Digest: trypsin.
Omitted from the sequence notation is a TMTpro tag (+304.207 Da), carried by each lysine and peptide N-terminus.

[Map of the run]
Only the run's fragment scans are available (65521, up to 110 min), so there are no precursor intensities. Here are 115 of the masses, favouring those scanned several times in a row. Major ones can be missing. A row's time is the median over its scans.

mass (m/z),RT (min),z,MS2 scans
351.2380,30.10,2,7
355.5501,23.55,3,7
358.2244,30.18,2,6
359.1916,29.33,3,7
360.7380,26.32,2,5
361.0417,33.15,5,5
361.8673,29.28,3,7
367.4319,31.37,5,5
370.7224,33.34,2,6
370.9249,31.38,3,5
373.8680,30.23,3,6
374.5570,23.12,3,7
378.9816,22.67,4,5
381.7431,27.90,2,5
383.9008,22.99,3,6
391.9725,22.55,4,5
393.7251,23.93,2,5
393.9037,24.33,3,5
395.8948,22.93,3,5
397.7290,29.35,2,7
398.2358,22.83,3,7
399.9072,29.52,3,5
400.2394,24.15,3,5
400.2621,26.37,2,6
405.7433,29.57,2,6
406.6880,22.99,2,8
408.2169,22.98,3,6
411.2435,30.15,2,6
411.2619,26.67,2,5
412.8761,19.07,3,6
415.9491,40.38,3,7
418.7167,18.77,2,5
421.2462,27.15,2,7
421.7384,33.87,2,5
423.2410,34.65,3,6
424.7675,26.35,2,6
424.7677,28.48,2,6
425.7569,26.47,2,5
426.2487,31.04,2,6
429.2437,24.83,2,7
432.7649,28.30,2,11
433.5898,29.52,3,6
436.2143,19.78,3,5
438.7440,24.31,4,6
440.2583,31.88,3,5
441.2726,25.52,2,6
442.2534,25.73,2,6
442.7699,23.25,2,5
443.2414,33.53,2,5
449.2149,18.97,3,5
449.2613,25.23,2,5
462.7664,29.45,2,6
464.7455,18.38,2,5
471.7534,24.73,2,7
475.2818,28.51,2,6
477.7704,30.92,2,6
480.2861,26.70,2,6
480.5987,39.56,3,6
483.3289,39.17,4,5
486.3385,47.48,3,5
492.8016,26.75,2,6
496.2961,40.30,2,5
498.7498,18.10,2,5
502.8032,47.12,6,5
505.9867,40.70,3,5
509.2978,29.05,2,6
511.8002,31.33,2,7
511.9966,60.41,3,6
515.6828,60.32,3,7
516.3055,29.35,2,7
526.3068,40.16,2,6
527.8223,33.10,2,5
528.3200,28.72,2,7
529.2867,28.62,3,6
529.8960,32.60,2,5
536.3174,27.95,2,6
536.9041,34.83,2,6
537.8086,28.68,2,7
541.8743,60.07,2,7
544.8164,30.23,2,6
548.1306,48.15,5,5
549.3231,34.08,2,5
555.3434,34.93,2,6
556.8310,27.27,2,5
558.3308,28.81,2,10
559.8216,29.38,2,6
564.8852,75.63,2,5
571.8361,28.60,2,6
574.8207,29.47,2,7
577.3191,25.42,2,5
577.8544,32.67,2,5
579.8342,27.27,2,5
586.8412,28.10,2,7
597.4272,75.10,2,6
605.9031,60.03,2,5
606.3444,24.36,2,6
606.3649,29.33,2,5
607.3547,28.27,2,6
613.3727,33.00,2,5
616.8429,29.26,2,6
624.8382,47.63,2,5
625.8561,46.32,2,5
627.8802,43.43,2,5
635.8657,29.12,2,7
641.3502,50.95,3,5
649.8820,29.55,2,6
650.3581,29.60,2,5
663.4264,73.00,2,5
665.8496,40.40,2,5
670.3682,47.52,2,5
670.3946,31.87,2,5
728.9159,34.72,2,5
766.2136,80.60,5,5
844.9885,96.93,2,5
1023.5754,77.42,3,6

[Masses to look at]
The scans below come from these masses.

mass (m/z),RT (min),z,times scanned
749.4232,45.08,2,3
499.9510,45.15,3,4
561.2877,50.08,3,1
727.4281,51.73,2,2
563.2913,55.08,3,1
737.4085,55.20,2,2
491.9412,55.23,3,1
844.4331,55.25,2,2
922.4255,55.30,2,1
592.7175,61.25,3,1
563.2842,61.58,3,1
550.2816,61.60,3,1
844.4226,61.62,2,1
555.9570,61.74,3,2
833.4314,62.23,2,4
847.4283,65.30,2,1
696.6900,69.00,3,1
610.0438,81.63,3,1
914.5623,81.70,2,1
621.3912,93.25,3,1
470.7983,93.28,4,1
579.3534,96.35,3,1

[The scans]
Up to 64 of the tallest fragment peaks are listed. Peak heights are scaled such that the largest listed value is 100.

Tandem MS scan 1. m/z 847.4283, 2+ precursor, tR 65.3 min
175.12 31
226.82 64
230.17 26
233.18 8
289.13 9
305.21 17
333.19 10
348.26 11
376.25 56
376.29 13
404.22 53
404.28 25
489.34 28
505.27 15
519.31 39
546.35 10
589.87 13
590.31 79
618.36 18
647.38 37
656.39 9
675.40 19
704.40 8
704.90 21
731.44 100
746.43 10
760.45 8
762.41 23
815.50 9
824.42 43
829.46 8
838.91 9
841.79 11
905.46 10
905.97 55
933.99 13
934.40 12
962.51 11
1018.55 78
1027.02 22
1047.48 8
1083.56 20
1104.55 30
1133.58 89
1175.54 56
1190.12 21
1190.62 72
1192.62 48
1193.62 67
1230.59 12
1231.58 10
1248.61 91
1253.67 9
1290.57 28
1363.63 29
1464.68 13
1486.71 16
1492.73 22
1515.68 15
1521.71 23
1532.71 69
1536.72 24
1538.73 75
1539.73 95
Candidate peptides:
1) VDQLS(+27.99)NDVNAMR (very likely, 85%)
Annotation: y1 175.12, y2-NH3 289.13, tag ion 305.21, a1 376.29, b1 404.28, b2 519.31, y5 590.31, b4 760.45, p-NH3 2+ 838.91, y8 934.40, y9 1047.48, b7 1104.55, y10 1175.54, y11 1290.57

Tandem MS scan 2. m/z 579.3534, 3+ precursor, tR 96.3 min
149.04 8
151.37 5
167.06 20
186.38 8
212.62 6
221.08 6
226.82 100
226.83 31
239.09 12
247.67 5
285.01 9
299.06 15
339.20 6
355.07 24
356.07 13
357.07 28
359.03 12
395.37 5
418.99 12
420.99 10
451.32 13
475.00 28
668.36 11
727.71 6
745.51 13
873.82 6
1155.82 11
Candidate peptides: no confident match

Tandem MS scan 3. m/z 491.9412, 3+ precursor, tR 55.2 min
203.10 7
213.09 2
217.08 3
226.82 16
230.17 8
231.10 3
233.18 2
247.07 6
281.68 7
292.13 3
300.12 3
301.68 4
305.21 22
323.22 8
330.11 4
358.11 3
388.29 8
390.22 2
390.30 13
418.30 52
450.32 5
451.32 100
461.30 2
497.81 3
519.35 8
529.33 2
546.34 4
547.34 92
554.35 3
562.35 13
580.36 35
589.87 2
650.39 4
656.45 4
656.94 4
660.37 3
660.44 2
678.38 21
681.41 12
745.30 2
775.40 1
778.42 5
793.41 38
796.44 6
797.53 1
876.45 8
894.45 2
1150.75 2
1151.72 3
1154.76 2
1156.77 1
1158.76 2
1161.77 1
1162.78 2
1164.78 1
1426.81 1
Candidate peptides:
1) IEMDTEK (near certain, 99%)
Annotation: int. TE-CO 203.10, int. TE-H2O 213.09, int. DT 217.08, int. TE 231.10, int. MD 247.07, y2-H2O 2+ 281.68, tag ion 305.21, a1 390.30, b1 418.30, y1 451.32, a2 519.35, b2-H2O 529.33, b2 547.34, y2-H2O 562.35, y2 580.36, a3 650.39, b3-H2O 660.37, b3 678.38, y3 681.41, b4-H2O 775.40, y4-H2O 778.42, b4 793.41, y4 796.44, b5-H2O 876.45, b5 894.45

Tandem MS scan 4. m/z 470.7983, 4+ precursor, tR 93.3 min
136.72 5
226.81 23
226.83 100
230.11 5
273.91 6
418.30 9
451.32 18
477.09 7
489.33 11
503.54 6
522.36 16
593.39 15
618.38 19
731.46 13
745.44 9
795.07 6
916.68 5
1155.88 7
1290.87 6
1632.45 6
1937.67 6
Candidate peptides:
1) LAELITQTLAAK (near certain, 99%)
Annotation: b1 418.30, y1 451.32, b2 489.33, y2 522.36, y3 593.39, b3 618.38, b4 731.46

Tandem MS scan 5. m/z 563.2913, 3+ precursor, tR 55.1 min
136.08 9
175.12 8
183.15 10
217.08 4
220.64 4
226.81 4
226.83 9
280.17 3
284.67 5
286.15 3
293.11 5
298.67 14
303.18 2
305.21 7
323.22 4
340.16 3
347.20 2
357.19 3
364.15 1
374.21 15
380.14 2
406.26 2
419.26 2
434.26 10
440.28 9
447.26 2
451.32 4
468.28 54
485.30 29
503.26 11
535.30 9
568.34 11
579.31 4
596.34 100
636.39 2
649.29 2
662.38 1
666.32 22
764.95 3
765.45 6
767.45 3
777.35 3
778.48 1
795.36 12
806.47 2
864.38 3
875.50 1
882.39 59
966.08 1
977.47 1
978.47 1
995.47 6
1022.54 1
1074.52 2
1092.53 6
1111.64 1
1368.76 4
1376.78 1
Candidate peptides:
1) YQPLSEYEAQR (near certain, 99%)
Annotation: imm. Y 136.08, y1 175.12, int. SE 217.08, y2-NH3 286.15, int. EY 293.11, y2 303.18, tag ion 305.21, y3-NH3 357.19, int. YEA 364.15, y3 374.21, int. SEY 380.14, a1 440.28, b1 468.28, y4 503.26, a2 568.34, b2-NH3 579.31, b2 596.34, y5-NH3 649.29, y5 666.32, y6-H2O 777.35, a4 778.48, y6 795.36, b4 806.47, y7-H2O 864.38, b5-H2O 875.50, y7 882.39, y8-H2O 977.47, y8 995.47, b6 1022.54, y9-H2O 1074.52, y9 1092.53

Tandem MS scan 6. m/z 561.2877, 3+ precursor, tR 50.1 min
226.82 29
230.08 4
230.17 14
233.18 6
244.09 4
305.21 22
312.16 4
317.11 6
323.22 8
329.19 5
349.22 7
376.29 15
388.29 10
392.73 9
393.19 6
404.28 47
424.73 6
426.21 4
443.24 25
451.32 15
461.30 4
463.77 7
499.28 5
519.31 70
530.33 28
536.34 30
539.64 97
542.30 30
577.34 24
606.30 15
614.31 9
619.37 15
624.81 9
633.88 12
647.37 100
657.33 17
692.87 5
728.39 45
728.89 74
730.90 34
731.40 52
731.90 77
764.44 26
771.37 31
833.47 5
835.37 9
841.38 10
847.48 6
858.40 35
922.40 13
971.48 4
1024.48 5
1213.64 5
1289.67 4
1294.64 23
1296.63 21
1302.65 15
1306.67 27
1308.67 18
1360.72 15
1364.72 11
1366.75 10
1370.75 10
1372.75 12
Relative to scan 1, this peptide measures about 12.00 Da lighter. Shared peaks include that scan's b1 and b2. Moved by the same mass: that scan's y8 to 922.40.
Candidate peptides:
1) VDQLSNDVNAM(+15.99)R (near certain, 99%)
Annotation: tag ion 305.21, int. SND 317.11, y3-CH4SO 329.19, a1 376.29, y3 393.19, b1 404.28, y4-CH4SO 443.24, b2 519.31, y5-CH4SO 542.30, y5 606.30, a3 619.37, b3 647.37, y6-CH4SO 657.33, y7-CH4SO 771.37, y7 835.37, b5 847.48, y8-CH4SO 858.40, y8 922.40, b9 1289.67

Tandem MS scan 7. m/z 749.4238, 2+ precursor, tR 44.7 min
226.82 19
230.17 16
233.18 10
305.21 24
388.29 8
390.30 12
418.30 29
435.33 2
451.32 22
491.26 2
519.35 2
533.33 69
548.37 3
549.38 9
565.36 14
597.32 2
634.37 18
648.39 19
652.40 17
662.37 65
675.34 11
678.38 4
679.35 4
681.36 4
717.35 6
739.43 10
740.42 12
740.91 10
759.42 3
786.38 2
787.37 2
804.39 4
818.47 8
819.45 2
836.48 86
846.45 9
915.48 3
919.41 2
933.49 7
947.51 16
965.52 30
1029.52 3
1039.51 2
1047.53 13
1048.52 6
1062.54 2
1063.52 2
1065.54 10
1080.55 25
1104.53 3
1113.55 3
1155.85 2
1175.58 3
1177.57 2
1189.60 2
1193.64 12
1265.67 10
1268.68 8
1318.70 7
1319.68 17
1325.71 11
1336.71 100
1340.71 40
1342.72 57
Candidate peptides:
1) LDEPSSNK (near certain, 99%)
Annotation: tag ion 305.21, a1 390.30, b1 418.30, y1 451.32, b2 533.33, y2 565.36, a3 634.37, y3 652.40, b3 662.37, y4 739.43, p-H2O 2+ 740.42, p-NH3 2+ 740.91, b4 759.42, y5-H2O 818.47, y5-NH3 819.45, y5 836.48, b5 846.45, b6-H2O 915.48, b6 933.49, y6-H2O 947.51, y6 965.52, b7-H2O 1029.52, b7 1047.53, y7-H2O 1062.54, y7-NH3 1063.52, y7 1080.55

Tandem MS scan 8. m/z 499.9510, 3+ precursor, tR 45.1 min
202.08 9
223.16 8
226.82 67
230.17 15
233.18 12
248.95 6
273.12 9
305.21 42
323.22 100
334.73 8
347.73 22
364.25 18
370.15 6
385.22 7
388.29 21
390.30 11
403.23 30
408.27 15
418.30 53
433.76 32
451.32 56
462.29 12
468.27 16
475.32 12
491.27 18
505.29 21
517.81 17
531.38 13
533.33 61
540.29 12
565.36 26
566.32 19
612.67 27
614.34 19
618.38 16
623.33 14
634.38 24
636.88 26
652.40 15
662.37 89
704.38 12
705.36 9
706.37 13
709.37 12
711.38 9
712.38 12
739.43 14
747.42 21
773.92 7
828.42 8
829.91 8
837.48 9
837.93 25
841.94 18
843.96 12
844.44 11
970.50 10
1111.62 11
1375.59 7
The same neutral mass as scan 7, in a different charge state and at about the same time. Recurring here: that scan's b1, b2, b3, y1, y2, y3 and y4.
Candidate peptides:
1) LDEPSSNK (near certain, 99%)
Annotation: tag ion 305.21, a1 390.30, b1 418.30, y1 451.32, b2 533.33, y2 565.36, a3 634.38, y3 652.40, b3 662.37, y4 739.43

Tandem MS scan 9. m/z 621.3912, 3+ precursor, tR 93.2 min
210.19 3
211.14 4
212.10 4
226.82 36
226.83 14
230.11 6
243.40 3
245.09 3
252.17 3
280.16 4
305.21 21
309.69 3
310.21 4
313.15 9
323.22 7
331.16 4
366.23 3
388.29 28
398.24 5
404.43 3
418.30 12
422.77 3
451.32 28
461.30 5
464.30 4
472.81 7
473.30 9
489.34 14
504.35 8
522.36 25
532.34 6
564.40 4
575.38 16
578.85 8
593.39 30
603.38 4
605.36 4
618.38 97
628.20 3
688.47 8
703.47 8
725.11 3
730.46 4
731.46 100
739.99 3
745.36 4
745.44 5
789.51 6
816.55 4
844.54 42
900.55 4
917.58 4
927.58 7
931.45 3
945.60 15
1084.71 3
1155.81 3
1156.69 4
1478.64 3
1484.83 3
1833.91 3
Relative to scan 4, the neutral mass is about 18.01 Da lighter. The peaks in common include scan 4's b1, b2, b3, b4, y1, y2 and y3.
Candidate peptides:
1) LAELITQT(-18.01)LAAK (very likely, 85%)
Annotation: int. QT(-18.01) 212.10, int. TQ 230.11, tag ion 305.21, int. TQT(-18.01) 313.15, b1 418.30, y1 451.32, b2 489.34, y2-H2O 504.35, y2 522.36, y3-H2O 575.38, y3 593.39, b3 618.38, y4-H2O 688.47, a4 703.47, b4 731.46, y5 789.51, a5 816.55, b5 844.54, y6-NH3 900.55, y6 917.58, b6-H2O 927.58, b6 945.60, b8 1156.69

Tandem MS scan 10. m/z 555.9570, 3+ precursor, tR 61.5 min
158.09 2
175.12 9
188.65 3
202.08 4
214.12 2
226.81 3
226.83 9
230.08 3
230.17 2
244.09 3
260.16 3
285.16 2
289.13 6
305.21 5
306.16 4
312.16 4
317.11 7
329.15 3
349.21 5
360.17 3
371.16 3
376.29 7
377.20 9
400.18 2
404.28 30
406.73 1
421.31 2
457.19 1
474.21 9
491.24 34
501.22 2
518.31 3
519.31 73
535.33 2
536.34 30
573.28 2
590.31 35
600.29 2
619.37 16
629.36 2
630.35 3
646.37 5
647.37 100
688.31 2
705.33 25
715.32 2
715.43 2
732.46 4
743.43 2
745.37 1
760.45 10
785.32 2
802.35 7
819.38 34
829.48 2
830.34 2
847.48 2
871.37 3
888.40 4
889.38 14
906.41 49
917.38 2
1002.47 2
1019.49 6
Relative to scan 6, this peptide measures about 15.99 Da lighter. Recurring here: scan 6's b1, b2, b3 and b5. Shifted by that mass: that scan's y3 to 377.20, y5 to 590.31, y7 to 819.38, y8 to 906.41.
Candidate peptides:
1) VDQLSNDVNAMR (near certain, 99%)
Annotation: y1-NH3 158.09, y1 175.12, int. SN 202.08, int. VN 214.12, int. ND 230.08, int. DQ 244.09, int. VNA 285.16, y2-NH3 289.13, tag ion 305.21, y2 306.16, int. SND 317.11, int. NDV 329.15, y3-NH3 360.17, a1 376.29, y3 377.20, int. DVNA 400.18, b1 404.28, y4-NH3 474.21, y4 491.24, b2 519.31, y5-NH3 573.28, y5 590.31, a3 619.37, b3-H2O 629.36, b3-NH3 630.35, b3 647.37, y6-NH3 688.31, y6 705.33, a4 732.46, b4-NH3 743.43, b4 760.45, y7-NH3 802.35, y7 819.38, b5-H2O 829.48, b5 847.48, y8-H2O 888.40, y8-NH3 889.38, y8 906.41, y9-NH3 1002.47, y9 1019.49

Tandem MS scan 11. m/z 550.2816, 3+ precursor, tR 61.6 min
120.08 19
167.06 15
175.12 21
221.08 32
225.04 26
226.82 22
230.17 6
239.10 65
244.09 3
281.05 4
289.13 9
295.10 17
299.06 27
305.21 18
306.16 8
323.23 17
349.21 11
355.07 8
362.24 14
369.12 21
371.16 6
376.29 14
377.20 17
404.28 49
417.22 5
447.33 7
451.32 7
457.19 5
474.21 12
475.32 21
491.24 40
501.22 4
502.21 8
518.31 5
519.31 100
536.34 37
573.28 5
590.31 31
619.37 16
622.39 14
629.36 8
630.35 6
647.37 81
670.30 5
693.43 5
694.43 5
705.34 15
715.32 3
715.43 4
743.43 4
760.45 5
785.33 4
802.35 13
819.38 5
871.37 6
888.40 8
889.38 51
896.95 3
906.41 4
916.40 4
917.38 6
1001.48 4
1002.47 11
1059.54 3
Compared with scan 10, the neutral mass is about 17.03 Da lighter. The peaks in common include that scan's b3, b4, y1, y2, y3, y4, y5 and y6. Shifted by that mass: that scan's y7 to 802.35, y8 to 889.38, y9 to 1002.47.
Candidate peptides:
1) VDQLSN(-17.03)DVNAMR (likely, 75%)
Annotation: y1 175.12, int. DQ 244.09, y2-NH3 289.13, tag ion 305.21, y2 306.16, a1 376.29, y3 377.20, b1 404.28, y4-NH3 474.21, y4 491.24, b2 519.31, y5-NH3 573.28, y5 590.31, a3 619.37, b3-H2O 629.36, b3-NH3 630.35, b3 647.37, y6 705.34, b4-NH3 743.43, b4 760.45, y7-NH3 785.33, y7 802.35, y8-H2O 871.37, y8 889.38, y9 1002.47, b7 1059.54

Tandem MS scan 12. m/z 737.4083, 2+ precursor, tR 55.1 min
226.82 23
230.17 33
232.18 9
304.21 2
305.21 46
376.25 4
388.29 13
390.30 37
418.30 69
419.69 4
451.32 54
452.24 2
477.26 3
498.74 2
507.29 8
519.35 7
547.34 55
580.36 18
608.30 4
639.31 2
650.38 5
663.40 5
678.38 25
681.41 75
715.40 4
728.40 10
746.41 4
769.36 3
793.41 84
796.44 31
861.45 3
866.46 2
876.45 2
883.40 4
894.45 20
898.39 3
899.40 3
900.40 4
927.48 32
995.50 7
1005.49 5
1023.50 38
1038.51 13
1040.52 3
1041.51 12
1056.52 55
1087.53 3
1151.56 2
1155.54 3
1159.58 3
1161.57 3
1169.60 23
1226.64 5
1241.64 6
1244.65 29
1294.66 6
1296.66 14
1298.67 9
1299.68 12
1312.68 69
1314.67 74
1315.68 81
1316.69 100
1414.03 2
The same neutral mass as scan 3, at another charge and at about the same time. Recurring here: that scan's b2, b3, b4, b5, y1, y2, y3 and y4.
Candidate peptides:
1) IEMDTEK (near certain, 99%)
Annotation: tag ion 305.21, a1 390.30, b1 418.30, y1 451.32, a2 519.35, b2 547.34, y2 580.36, a3 650.38, y3-H2O 663.40, b3 678.38, y3 681.41, p-H2O 2+ 728.40, b4 793.41, y4 796.44, a5 866.46, b5-H2O 876.45, b5 894.45, y5 927.48, a6 995.50, b6-H2O 1005.49, b6 1023.50, y6-H2O 1038.51, y6 1056.52

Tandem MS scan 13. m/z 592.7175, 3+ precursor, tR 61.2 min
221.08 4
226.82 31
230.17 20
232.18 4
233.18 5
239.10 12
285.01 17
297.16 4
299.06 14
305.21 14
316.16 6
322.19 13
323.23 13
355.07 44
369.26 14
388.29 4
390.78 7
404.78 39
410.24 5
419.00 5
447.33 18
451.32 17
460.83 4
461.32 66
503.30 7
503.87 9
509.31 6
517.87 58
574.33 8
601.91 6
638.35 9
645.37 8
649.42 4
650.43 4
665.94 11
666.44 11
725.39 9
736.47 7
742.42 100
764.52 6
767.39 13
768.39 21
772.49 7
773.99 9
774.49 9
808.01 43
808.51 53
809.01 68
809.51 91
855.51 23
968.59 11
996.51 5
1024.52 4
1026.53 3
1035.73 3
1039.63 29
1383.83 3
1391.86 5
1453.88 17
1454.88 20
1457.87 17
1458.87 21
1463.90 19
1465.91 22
Candidate peptides:
1) KAIIPAAGLGTR (near certain, 99%)
Annotation: int. PAAG 297.16, tag ion 305.21, y3-NH3 316.16, b1 2+ 369.26, b2 2+ 404.78, int. PAAGL 410.24, b3 2+ 461.32, y5 503.30, b4 2+ 517.87, y6 574.33, b6 2+ 601.91, y7 645.37, b8 2+ 665.94, b8 2+ iso1 666.44, y8-NH3 725.39, y8 742.42, y9 855.51, y10 968.59, y11 1039.63

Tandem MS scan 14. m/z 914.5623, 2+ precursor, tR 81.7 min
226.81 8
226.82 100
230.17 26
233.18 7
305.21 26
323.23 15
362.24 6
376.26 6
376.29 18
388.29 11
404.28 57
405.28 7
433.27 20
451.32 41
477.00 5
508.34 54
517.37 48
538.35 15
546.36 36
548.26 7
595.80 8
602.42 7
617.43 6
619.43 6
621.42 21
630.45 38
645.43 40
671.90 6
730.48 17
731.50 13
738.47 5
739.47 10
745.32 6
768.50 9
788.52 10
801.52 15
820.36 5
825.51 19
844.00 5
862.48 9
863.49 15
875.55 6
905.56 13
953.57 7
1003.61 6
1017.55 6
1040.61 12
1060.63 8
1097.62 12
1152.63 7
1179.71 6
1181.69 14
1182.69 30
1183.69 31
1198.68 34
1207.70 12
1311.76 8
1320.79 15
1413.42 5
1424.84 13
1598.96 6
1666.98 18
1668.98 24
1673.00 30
Candidate peptides:
1) VLITGSQGFLGK (near certain, 99%)
Annotation: tag ion 305.21, a1 376.29, b1 404.28, y1 451.32, y2 508.34, b2 517.37, y3 621.42, b3 630.45, b4 731.50, y4 768.50, b5 788.52, y5 825.51, b6 875.55, p-H2O 2+ 905.56, y6 953.57, b7 1003.61, y7 1040.61, b8 1060.63, y8 1097.62, a9 1179.71, y9 1198.68, b9 1207.70, y10 1311.76, b10 1320.79, y11 1424.84
Another precursor seems to contribute: GALVPFAQSLSK [z=2] - b2 433.27, y2 538.35, b3 546.36, b4 645.43, y4 738.47, y8 1181.69

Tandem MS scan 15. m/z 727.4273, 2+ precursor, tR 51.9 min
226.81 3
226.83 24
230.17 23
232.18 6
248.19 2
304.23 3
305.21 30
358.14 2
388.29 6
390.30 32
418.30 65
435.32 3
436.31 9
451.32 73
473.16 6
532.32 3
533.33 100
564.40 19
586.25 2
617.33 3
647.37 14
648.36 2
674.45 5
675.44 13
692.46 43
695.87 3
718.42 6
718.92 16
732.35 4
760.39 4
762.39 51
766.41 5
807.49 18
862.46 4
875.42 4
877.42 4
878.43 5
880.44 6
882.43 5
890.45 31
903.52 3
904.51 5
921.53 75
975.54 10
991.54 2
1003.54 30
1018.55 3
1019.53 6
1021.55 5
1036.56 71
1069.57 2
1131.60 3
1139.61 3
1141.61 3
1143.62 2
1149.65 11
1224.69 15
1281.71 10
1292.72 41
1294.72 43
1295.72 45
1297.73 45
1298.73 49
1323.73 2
Candidate peptides:
1) IN(+0.98)NDQIK (near certain, 99%)
Annotation: tag ion 305.21, int. NDQ 358.14, a1 390.30, b1 418.30, y1 451.32, int. N(+0.98)NDQ 473.16, b2 533.33, y2 564.40, b3 647.37, y3-H2O 674.45, y3-NH3 675.44, y3 692.46, p-H2O 2+ 718.42, p-NH3 2+ 718.92, b4 762.39, y4 807.49, a5 862.46, b5 890.45, y5-H2O 903.52, y5-NH3 904.51, y5 921.53, a6 975.54, b6 1003.54, y6-H2O 1018.55, y6-NH3 1019.53, y6 1036.56

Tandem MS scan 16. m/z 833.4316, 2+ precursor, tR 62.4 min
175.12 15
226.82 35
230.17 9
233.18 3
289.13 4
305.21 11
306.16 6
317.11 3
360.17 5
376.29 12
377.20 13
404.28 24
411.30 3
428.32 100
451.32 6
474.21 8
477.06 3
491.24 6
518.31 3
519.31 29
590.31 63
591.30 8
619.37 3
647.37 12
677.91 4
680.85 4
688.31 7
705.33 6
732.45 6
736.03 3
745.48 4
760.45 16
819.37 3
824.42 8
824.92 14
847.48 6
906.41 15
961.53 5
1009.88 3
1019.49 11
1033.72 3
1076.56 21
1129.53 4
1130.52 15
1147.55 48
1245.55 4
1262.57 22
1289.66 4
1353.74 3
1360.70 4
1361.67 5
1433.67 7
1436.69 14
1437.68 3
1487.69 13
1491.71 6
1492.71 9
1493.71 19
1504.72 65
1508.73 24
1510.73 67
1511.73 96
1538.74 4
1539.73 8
Same neutral mass as scan 10, in a different charge state. The peaks in common include scan 10's y2, y3, y4, y5, y6, y7, y8 and y9.
Candidate peptides:
1) VDQLSNDVNAMR (near certain, 99%)
Annotation: y1 175.12, y2-NH3 289.13, tag ion 305.21, y2 306.16, int. SND 317.11, y3-NH3 360.17, a1 376.29, y3 377.20, b1 404.28, y4-NH3 474.21, y4 491.24, b2 519.31, y5 590.31, a3 619.37, b3 647.37, y6-NH3 688.31, y6 705.33, a4 732.45, b4 760.45, y7 819.37, p-H2O 2+ 824.42, p-NH3 2+ 824.92, b5 847.48, y8 906.41, b6 961.53, y9 1019.49, b7 1076.56, y10-H2O 1129.53, y10-NH3 1130.52, y10 1147.55, y11-NH3 1245.55, y11 1262.57, b9 1289.66, b10 1360.70

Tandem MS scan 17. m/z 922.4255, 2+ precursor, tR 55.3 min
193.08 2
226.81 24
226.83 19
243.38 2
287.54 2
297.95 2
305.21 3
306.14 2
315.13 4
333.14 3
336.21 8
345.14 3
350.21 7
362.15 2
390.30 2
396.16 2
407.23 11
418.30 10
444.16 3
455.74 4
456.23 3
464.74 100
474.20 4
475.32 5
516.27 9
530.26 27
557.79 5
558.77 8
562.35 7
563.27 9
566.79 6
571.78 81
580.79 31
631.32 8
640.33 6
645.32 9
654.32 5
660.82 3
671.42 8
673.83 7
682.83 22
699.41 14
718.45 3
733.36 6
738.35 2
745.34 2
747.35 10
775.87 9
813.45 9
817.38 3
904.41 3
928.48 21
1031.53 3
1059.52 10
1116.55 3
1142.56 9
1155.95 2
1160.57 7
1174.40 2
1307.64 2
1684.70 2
Candidate peptides:
1) LGSHNDMTFGEGTSS (near certain, 99%)
Annotation: y2 193.08, tag ion 305.21, int. TFG 306.14, y4-H2O 333.14, int. GEGT 345.14, a1 390.30, b1 418.30, b2 475.32, b7 2+ 530.26, b3 562.35, b8-H2O 2+ 571.78, b8 2+ 580.79, b9-H2O 2+ 645.32, b9 2+ 654.32, a4 671.42, b10-H2O 2+ 673.83, b10 2+ 682.83, b4 699.41, b11-H2O 2+ 738.35, b11 2+ 747.35, b12 2+ 775.87, b5 813.45, b13-H2O 2+ 817.38, b6 928.48, a7 1031.53, b7 1059.52, b8-H2O 1142.56, b8 1160.57, b9 1307.64

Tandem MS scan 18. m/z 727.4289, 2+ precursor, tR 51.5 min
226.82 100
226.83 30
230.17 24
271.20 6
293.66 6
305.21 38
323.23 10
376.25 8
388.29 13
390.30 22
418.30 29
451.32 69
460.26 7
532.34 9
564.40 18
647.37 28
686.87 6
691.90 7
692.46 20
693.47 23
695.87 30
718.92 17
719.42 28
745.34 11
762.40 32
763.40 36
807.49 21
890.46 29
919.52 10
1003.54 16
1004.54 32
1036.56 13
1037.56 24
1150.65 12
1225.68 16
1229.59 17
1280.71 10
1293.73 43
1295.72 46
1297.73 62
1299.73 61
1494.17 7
The same precursor as scan 15 and at about the same time. A modification may sit on another residue here, which would move the fragments between the two sites. Shared peaks include that scan's b4, b5, b6, y1, y2, y3, y4 and y6.
Candidate peptides:
1) INN(+0.98)DQIK (near certain, 99%)
Annotation: tag ion 305.21, a1 390.30, b1 418.30, y1 451.32, b2 532.34, y2 564.40, b3 647.37, y3 692.46, p-NH3 2+ 718.92, b4 762.40, y4 807.49, b5 890.46, b6 1003.54, y6 1036.56

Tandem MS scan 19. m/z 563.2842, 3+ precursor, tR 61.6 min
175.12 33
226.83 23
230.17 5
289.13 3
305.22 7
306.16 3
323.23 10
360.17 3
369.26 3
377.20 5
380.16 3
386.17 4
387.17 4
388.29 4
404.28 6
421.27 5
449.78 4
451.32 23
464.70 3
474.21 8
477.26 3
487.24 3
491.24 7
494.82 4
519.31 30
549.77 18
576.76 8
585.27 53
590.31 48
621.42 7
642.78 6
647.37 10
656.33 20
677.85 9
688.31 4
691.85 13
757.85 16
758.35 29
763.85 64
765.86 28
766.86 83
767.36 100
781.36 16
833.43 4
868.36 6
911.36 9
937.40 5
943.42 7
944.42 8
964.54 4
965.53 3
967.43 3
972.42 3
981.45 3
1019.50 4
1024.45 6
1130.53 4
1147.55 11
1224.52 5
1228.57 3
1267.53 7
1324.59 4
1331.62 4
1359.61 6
Compared with scan 10, this peptide measures about 21.98 Da heavier. The peaks in common include that scan's b1, b2, b3, y1, y2, y3, y4 and y5.
Candidate peptides:
1) VDQLSNDVNAMR with a sodium ion in place of a proton (+21.982 Da); the site is not settled (very likely, 90%)
Annotation: y1 175.12, y2-NH3 289.13, tag ion 305.22, y2 306.16, y3-NH3 360.17, y3 377.20, b1 404.28, y8 2+ 464.70, y4-NH3 474.21, y4 491.24, b2 519.31, y10-NH3 2+ 576.76, y10 2+ 585.27, y5 590.31, y11 2+ 642.78, b3 647.37, y8-NH3 911.36, y9-NH3 1024.45, y11-NH3 1267.53

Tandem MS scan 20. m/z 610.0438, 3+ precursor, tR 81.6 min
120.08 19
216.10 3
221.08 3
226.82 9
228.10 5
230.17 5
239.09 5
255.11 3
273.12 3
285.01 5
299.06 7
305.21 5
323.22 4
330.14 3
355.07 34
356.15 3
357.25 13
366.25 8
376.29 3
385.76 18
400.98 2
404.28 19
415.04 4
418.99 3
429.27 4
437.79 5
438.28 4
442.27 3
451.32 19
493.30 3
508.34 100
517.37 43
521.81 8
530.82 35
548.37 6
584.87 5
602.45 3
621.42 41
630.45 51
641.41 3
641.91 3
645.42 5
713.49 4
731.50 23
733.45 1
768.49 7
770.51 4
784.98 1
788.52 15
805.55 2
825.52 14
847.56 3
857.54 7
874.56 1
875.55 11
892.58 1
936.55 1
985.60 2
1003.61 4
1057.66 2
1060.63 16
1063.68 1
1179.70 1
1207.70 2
Same neutral mass as scan 14, at another charge and at about the same time. Shared peaks include that scan's b7, b8, b9, y1, y2, y3, y4 and y5.
Candidate peptides:
1) VLITGSQGFLGK (near certain, 99%)
Annotation: imm. F 120.08, int. SQ 216.10, int. GSQ-H2O 255.11, int. GSQ 273.12, tag ion 305.21, int. GSQG 330.14, a1 376.29, b1 404.28, y1 451.32, y2 508.34, b2 517.37, a3 602.45, y3 621.42, b3 630.45, b4-H2O 713.49, b4 731.50, y4 768.49, b5-H2O 770.51, b5 788.52, y5 825.52, a6 847.56, b6-H2O 857.54, b6 875.55, y6-NH3 936.55, b7-H2O 985.60, b7 1003.61, b8 1060.63, a9 1179.70, b9 1207.70

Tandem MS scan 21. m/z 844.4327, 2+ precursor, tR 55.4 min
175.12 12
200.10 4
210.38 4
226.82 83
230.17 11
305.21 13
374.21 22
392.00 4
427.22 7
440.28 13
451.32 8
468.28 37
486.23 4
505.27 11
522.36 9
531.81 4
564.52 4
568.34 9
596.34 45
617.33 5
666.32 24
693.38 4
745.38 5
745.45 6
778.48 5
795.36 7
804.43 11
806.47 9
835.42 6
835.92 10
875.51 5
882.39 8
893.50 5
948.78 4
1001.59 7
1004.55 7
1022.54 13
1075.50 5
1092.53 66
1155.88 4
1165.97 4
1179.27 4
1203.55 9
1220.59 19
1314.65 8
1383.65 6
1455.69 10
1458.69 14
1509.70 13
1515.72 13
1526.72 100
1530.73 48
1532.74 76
The same neutral mass as scan 5, at another charge and at about the same time. Recurring here: that scan's b4, b6, y1, y3, y5, y6, y7 and y9.
Candidate peptides:
1) YQPLSEYEAQR (near certain, 99%)
Annotation: y1 175.12, int. AQ 200.10, tag ion 305.21, y3 374.21, int. PLSE 427.22, a1 440.28, b1 468.28, y4-NH3 486.23, a2 568.34, b2 596.34, y5 666.32, b3 693.38, a4 778.48, y6 795.36, b4 806.47, p-H2O 2+ 835.42, p-NH3 2+ 835.92, y7 882.39, b5 893.50, b6 1022.54, y9-NH3 1075.50, y9 1092.53, y10-NH3 1203.55, y10 1220.59, b8 1314.65

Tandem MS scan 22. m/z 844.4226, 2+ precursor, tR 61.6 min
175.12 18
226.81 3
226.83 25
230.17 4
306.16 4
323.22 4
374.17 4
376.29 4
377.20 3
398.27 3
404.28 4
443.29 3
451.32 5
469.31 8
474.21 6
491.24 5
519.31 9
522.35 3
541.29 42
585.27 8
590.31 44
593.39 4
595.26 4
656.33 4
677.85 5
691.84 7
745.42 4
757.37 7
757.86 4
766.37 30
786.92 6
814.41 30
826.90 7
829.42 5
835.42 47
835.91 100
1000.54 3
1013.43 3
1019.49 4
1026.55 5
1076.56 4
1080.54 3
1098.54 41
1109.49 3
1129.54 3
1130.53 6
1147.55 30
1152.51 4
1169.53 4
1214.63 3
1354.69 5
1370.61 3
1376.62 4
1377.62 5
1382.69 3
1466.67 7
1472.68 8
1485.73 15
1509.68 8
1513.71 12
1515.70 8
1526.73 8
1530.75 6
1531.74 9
Same neutral mass as scan 19, at another charge and at about the same time. A modification may sit on another residue here, which would move the fragments between the two sites. Recurring here: that scan's b1, y1, y2, y3, y4 and y5.
Candidate peptides:
1) VDQLSNDVNAMR plus a sodium ion in place of a proton (+21.982 Da), site not determined (very likely, 90%)
Annotation: y1 175.12, y2 306.16, a1 376.29, y3 377.20, b1 404.28, y4-NH3 474.21, y4 491.24, b2 541.29, y5 590.31, p-H2O 2+ 835.42, p-NH3 2+ 835.91, y9 1019.49, b7 1098.54, y10-H2O 1129.54, y10-NH3 1130.53, y10 1147.55, a10 1354.69, b10 1382.69, a11 1485.73, b11 1513.71

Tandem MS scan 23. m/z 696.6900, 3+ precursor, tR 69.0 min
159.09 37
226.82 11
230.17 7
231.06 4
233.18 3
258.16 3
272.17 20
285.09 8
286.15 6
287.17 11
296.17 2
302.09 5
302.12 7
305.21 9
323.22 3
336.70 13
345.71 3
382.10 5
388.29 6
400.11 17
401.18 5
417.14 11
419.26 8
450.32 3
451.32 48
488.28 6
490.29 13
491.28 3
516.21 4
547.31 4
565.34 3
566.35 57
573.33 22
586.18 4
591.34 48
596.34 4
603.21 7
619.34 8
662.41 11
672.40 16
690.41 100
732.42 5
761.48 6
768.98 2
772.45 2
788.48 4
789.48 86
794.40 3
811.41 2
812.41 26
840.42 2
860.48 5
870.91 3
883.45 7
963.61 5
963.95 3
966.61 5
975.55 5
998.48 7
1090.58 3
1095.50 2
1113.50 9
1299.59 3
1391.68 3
Candidate peptides:
1) NATVVWDDADMDK (near certain, 99%)
Annotation: imm. W 159.09, int. DD 231.06, int. VW-CO 258.16, int. VW 286.15, int. WD 302.12, tag ion 305.21, int. VWD 401.18, int. WDD 417.14, b1 419.26, y1 451.32, b2 490.29, int. VWDD 516.21, y2 566.35, b3-H2O 573.33, b3 591.34, a4 662.41, b4-H2O 672.40, b4 690.41, a5 761.48, b5-NH3 772.45, b5 789.48, y4-H2O 794.40, y4 812.41, y5 883.45, b6 975.55, y6 998.48, b7 1090.58, y7-H2O 1095.50, y7 1113.50, y8 1299.59, b10 1391.68

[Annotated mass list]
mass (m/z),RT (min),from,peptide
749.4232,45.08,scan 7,LDEPSSNK
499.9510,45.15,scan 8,LDEPSSNK
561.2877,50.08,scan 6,VDQLSNDVNAM(+15.99)R
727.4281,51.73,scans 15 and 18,IN(+0.98)NDQIK
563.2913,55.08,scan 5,YQPLSEYEAQR
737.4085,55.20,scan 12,IEMDTEK
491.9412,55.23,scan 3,IEMDTEK
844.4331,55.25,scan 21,YQPLSEYEAQR
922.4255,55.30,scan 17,LGSHNDMTFGEGTSS
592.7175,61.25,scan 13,KAIIPAAGLGTR
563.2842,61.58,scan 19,"VDQLSNDVNAMR and a sodium ion in place of a proton (+21.982 Da), position not fixed by the fragments"
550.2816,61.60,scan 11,VDQLSN(-17.03)DVNAMR (uncertain)
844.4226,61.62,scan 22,"VDQLSNDVNAMR plus a sodium ion in place of a proton (+21.982 Da), site not determined"
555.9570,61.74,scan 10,VDQLSNDVNAMR
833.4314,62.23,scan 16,VDQLSNDVNAMR
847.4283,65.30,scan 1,VDQLS(+27.99)NDVNAMR
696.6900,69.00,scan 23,NATVVWDDADMDK
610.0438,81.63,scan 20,VLITGSQGFLGK
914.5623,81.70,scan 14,VLITGSQGFLGK
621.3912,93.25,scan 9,LAELITQT(-18.01)LAAK
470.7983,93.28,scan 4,LAELITQTLAAK
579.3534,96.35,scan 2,unknown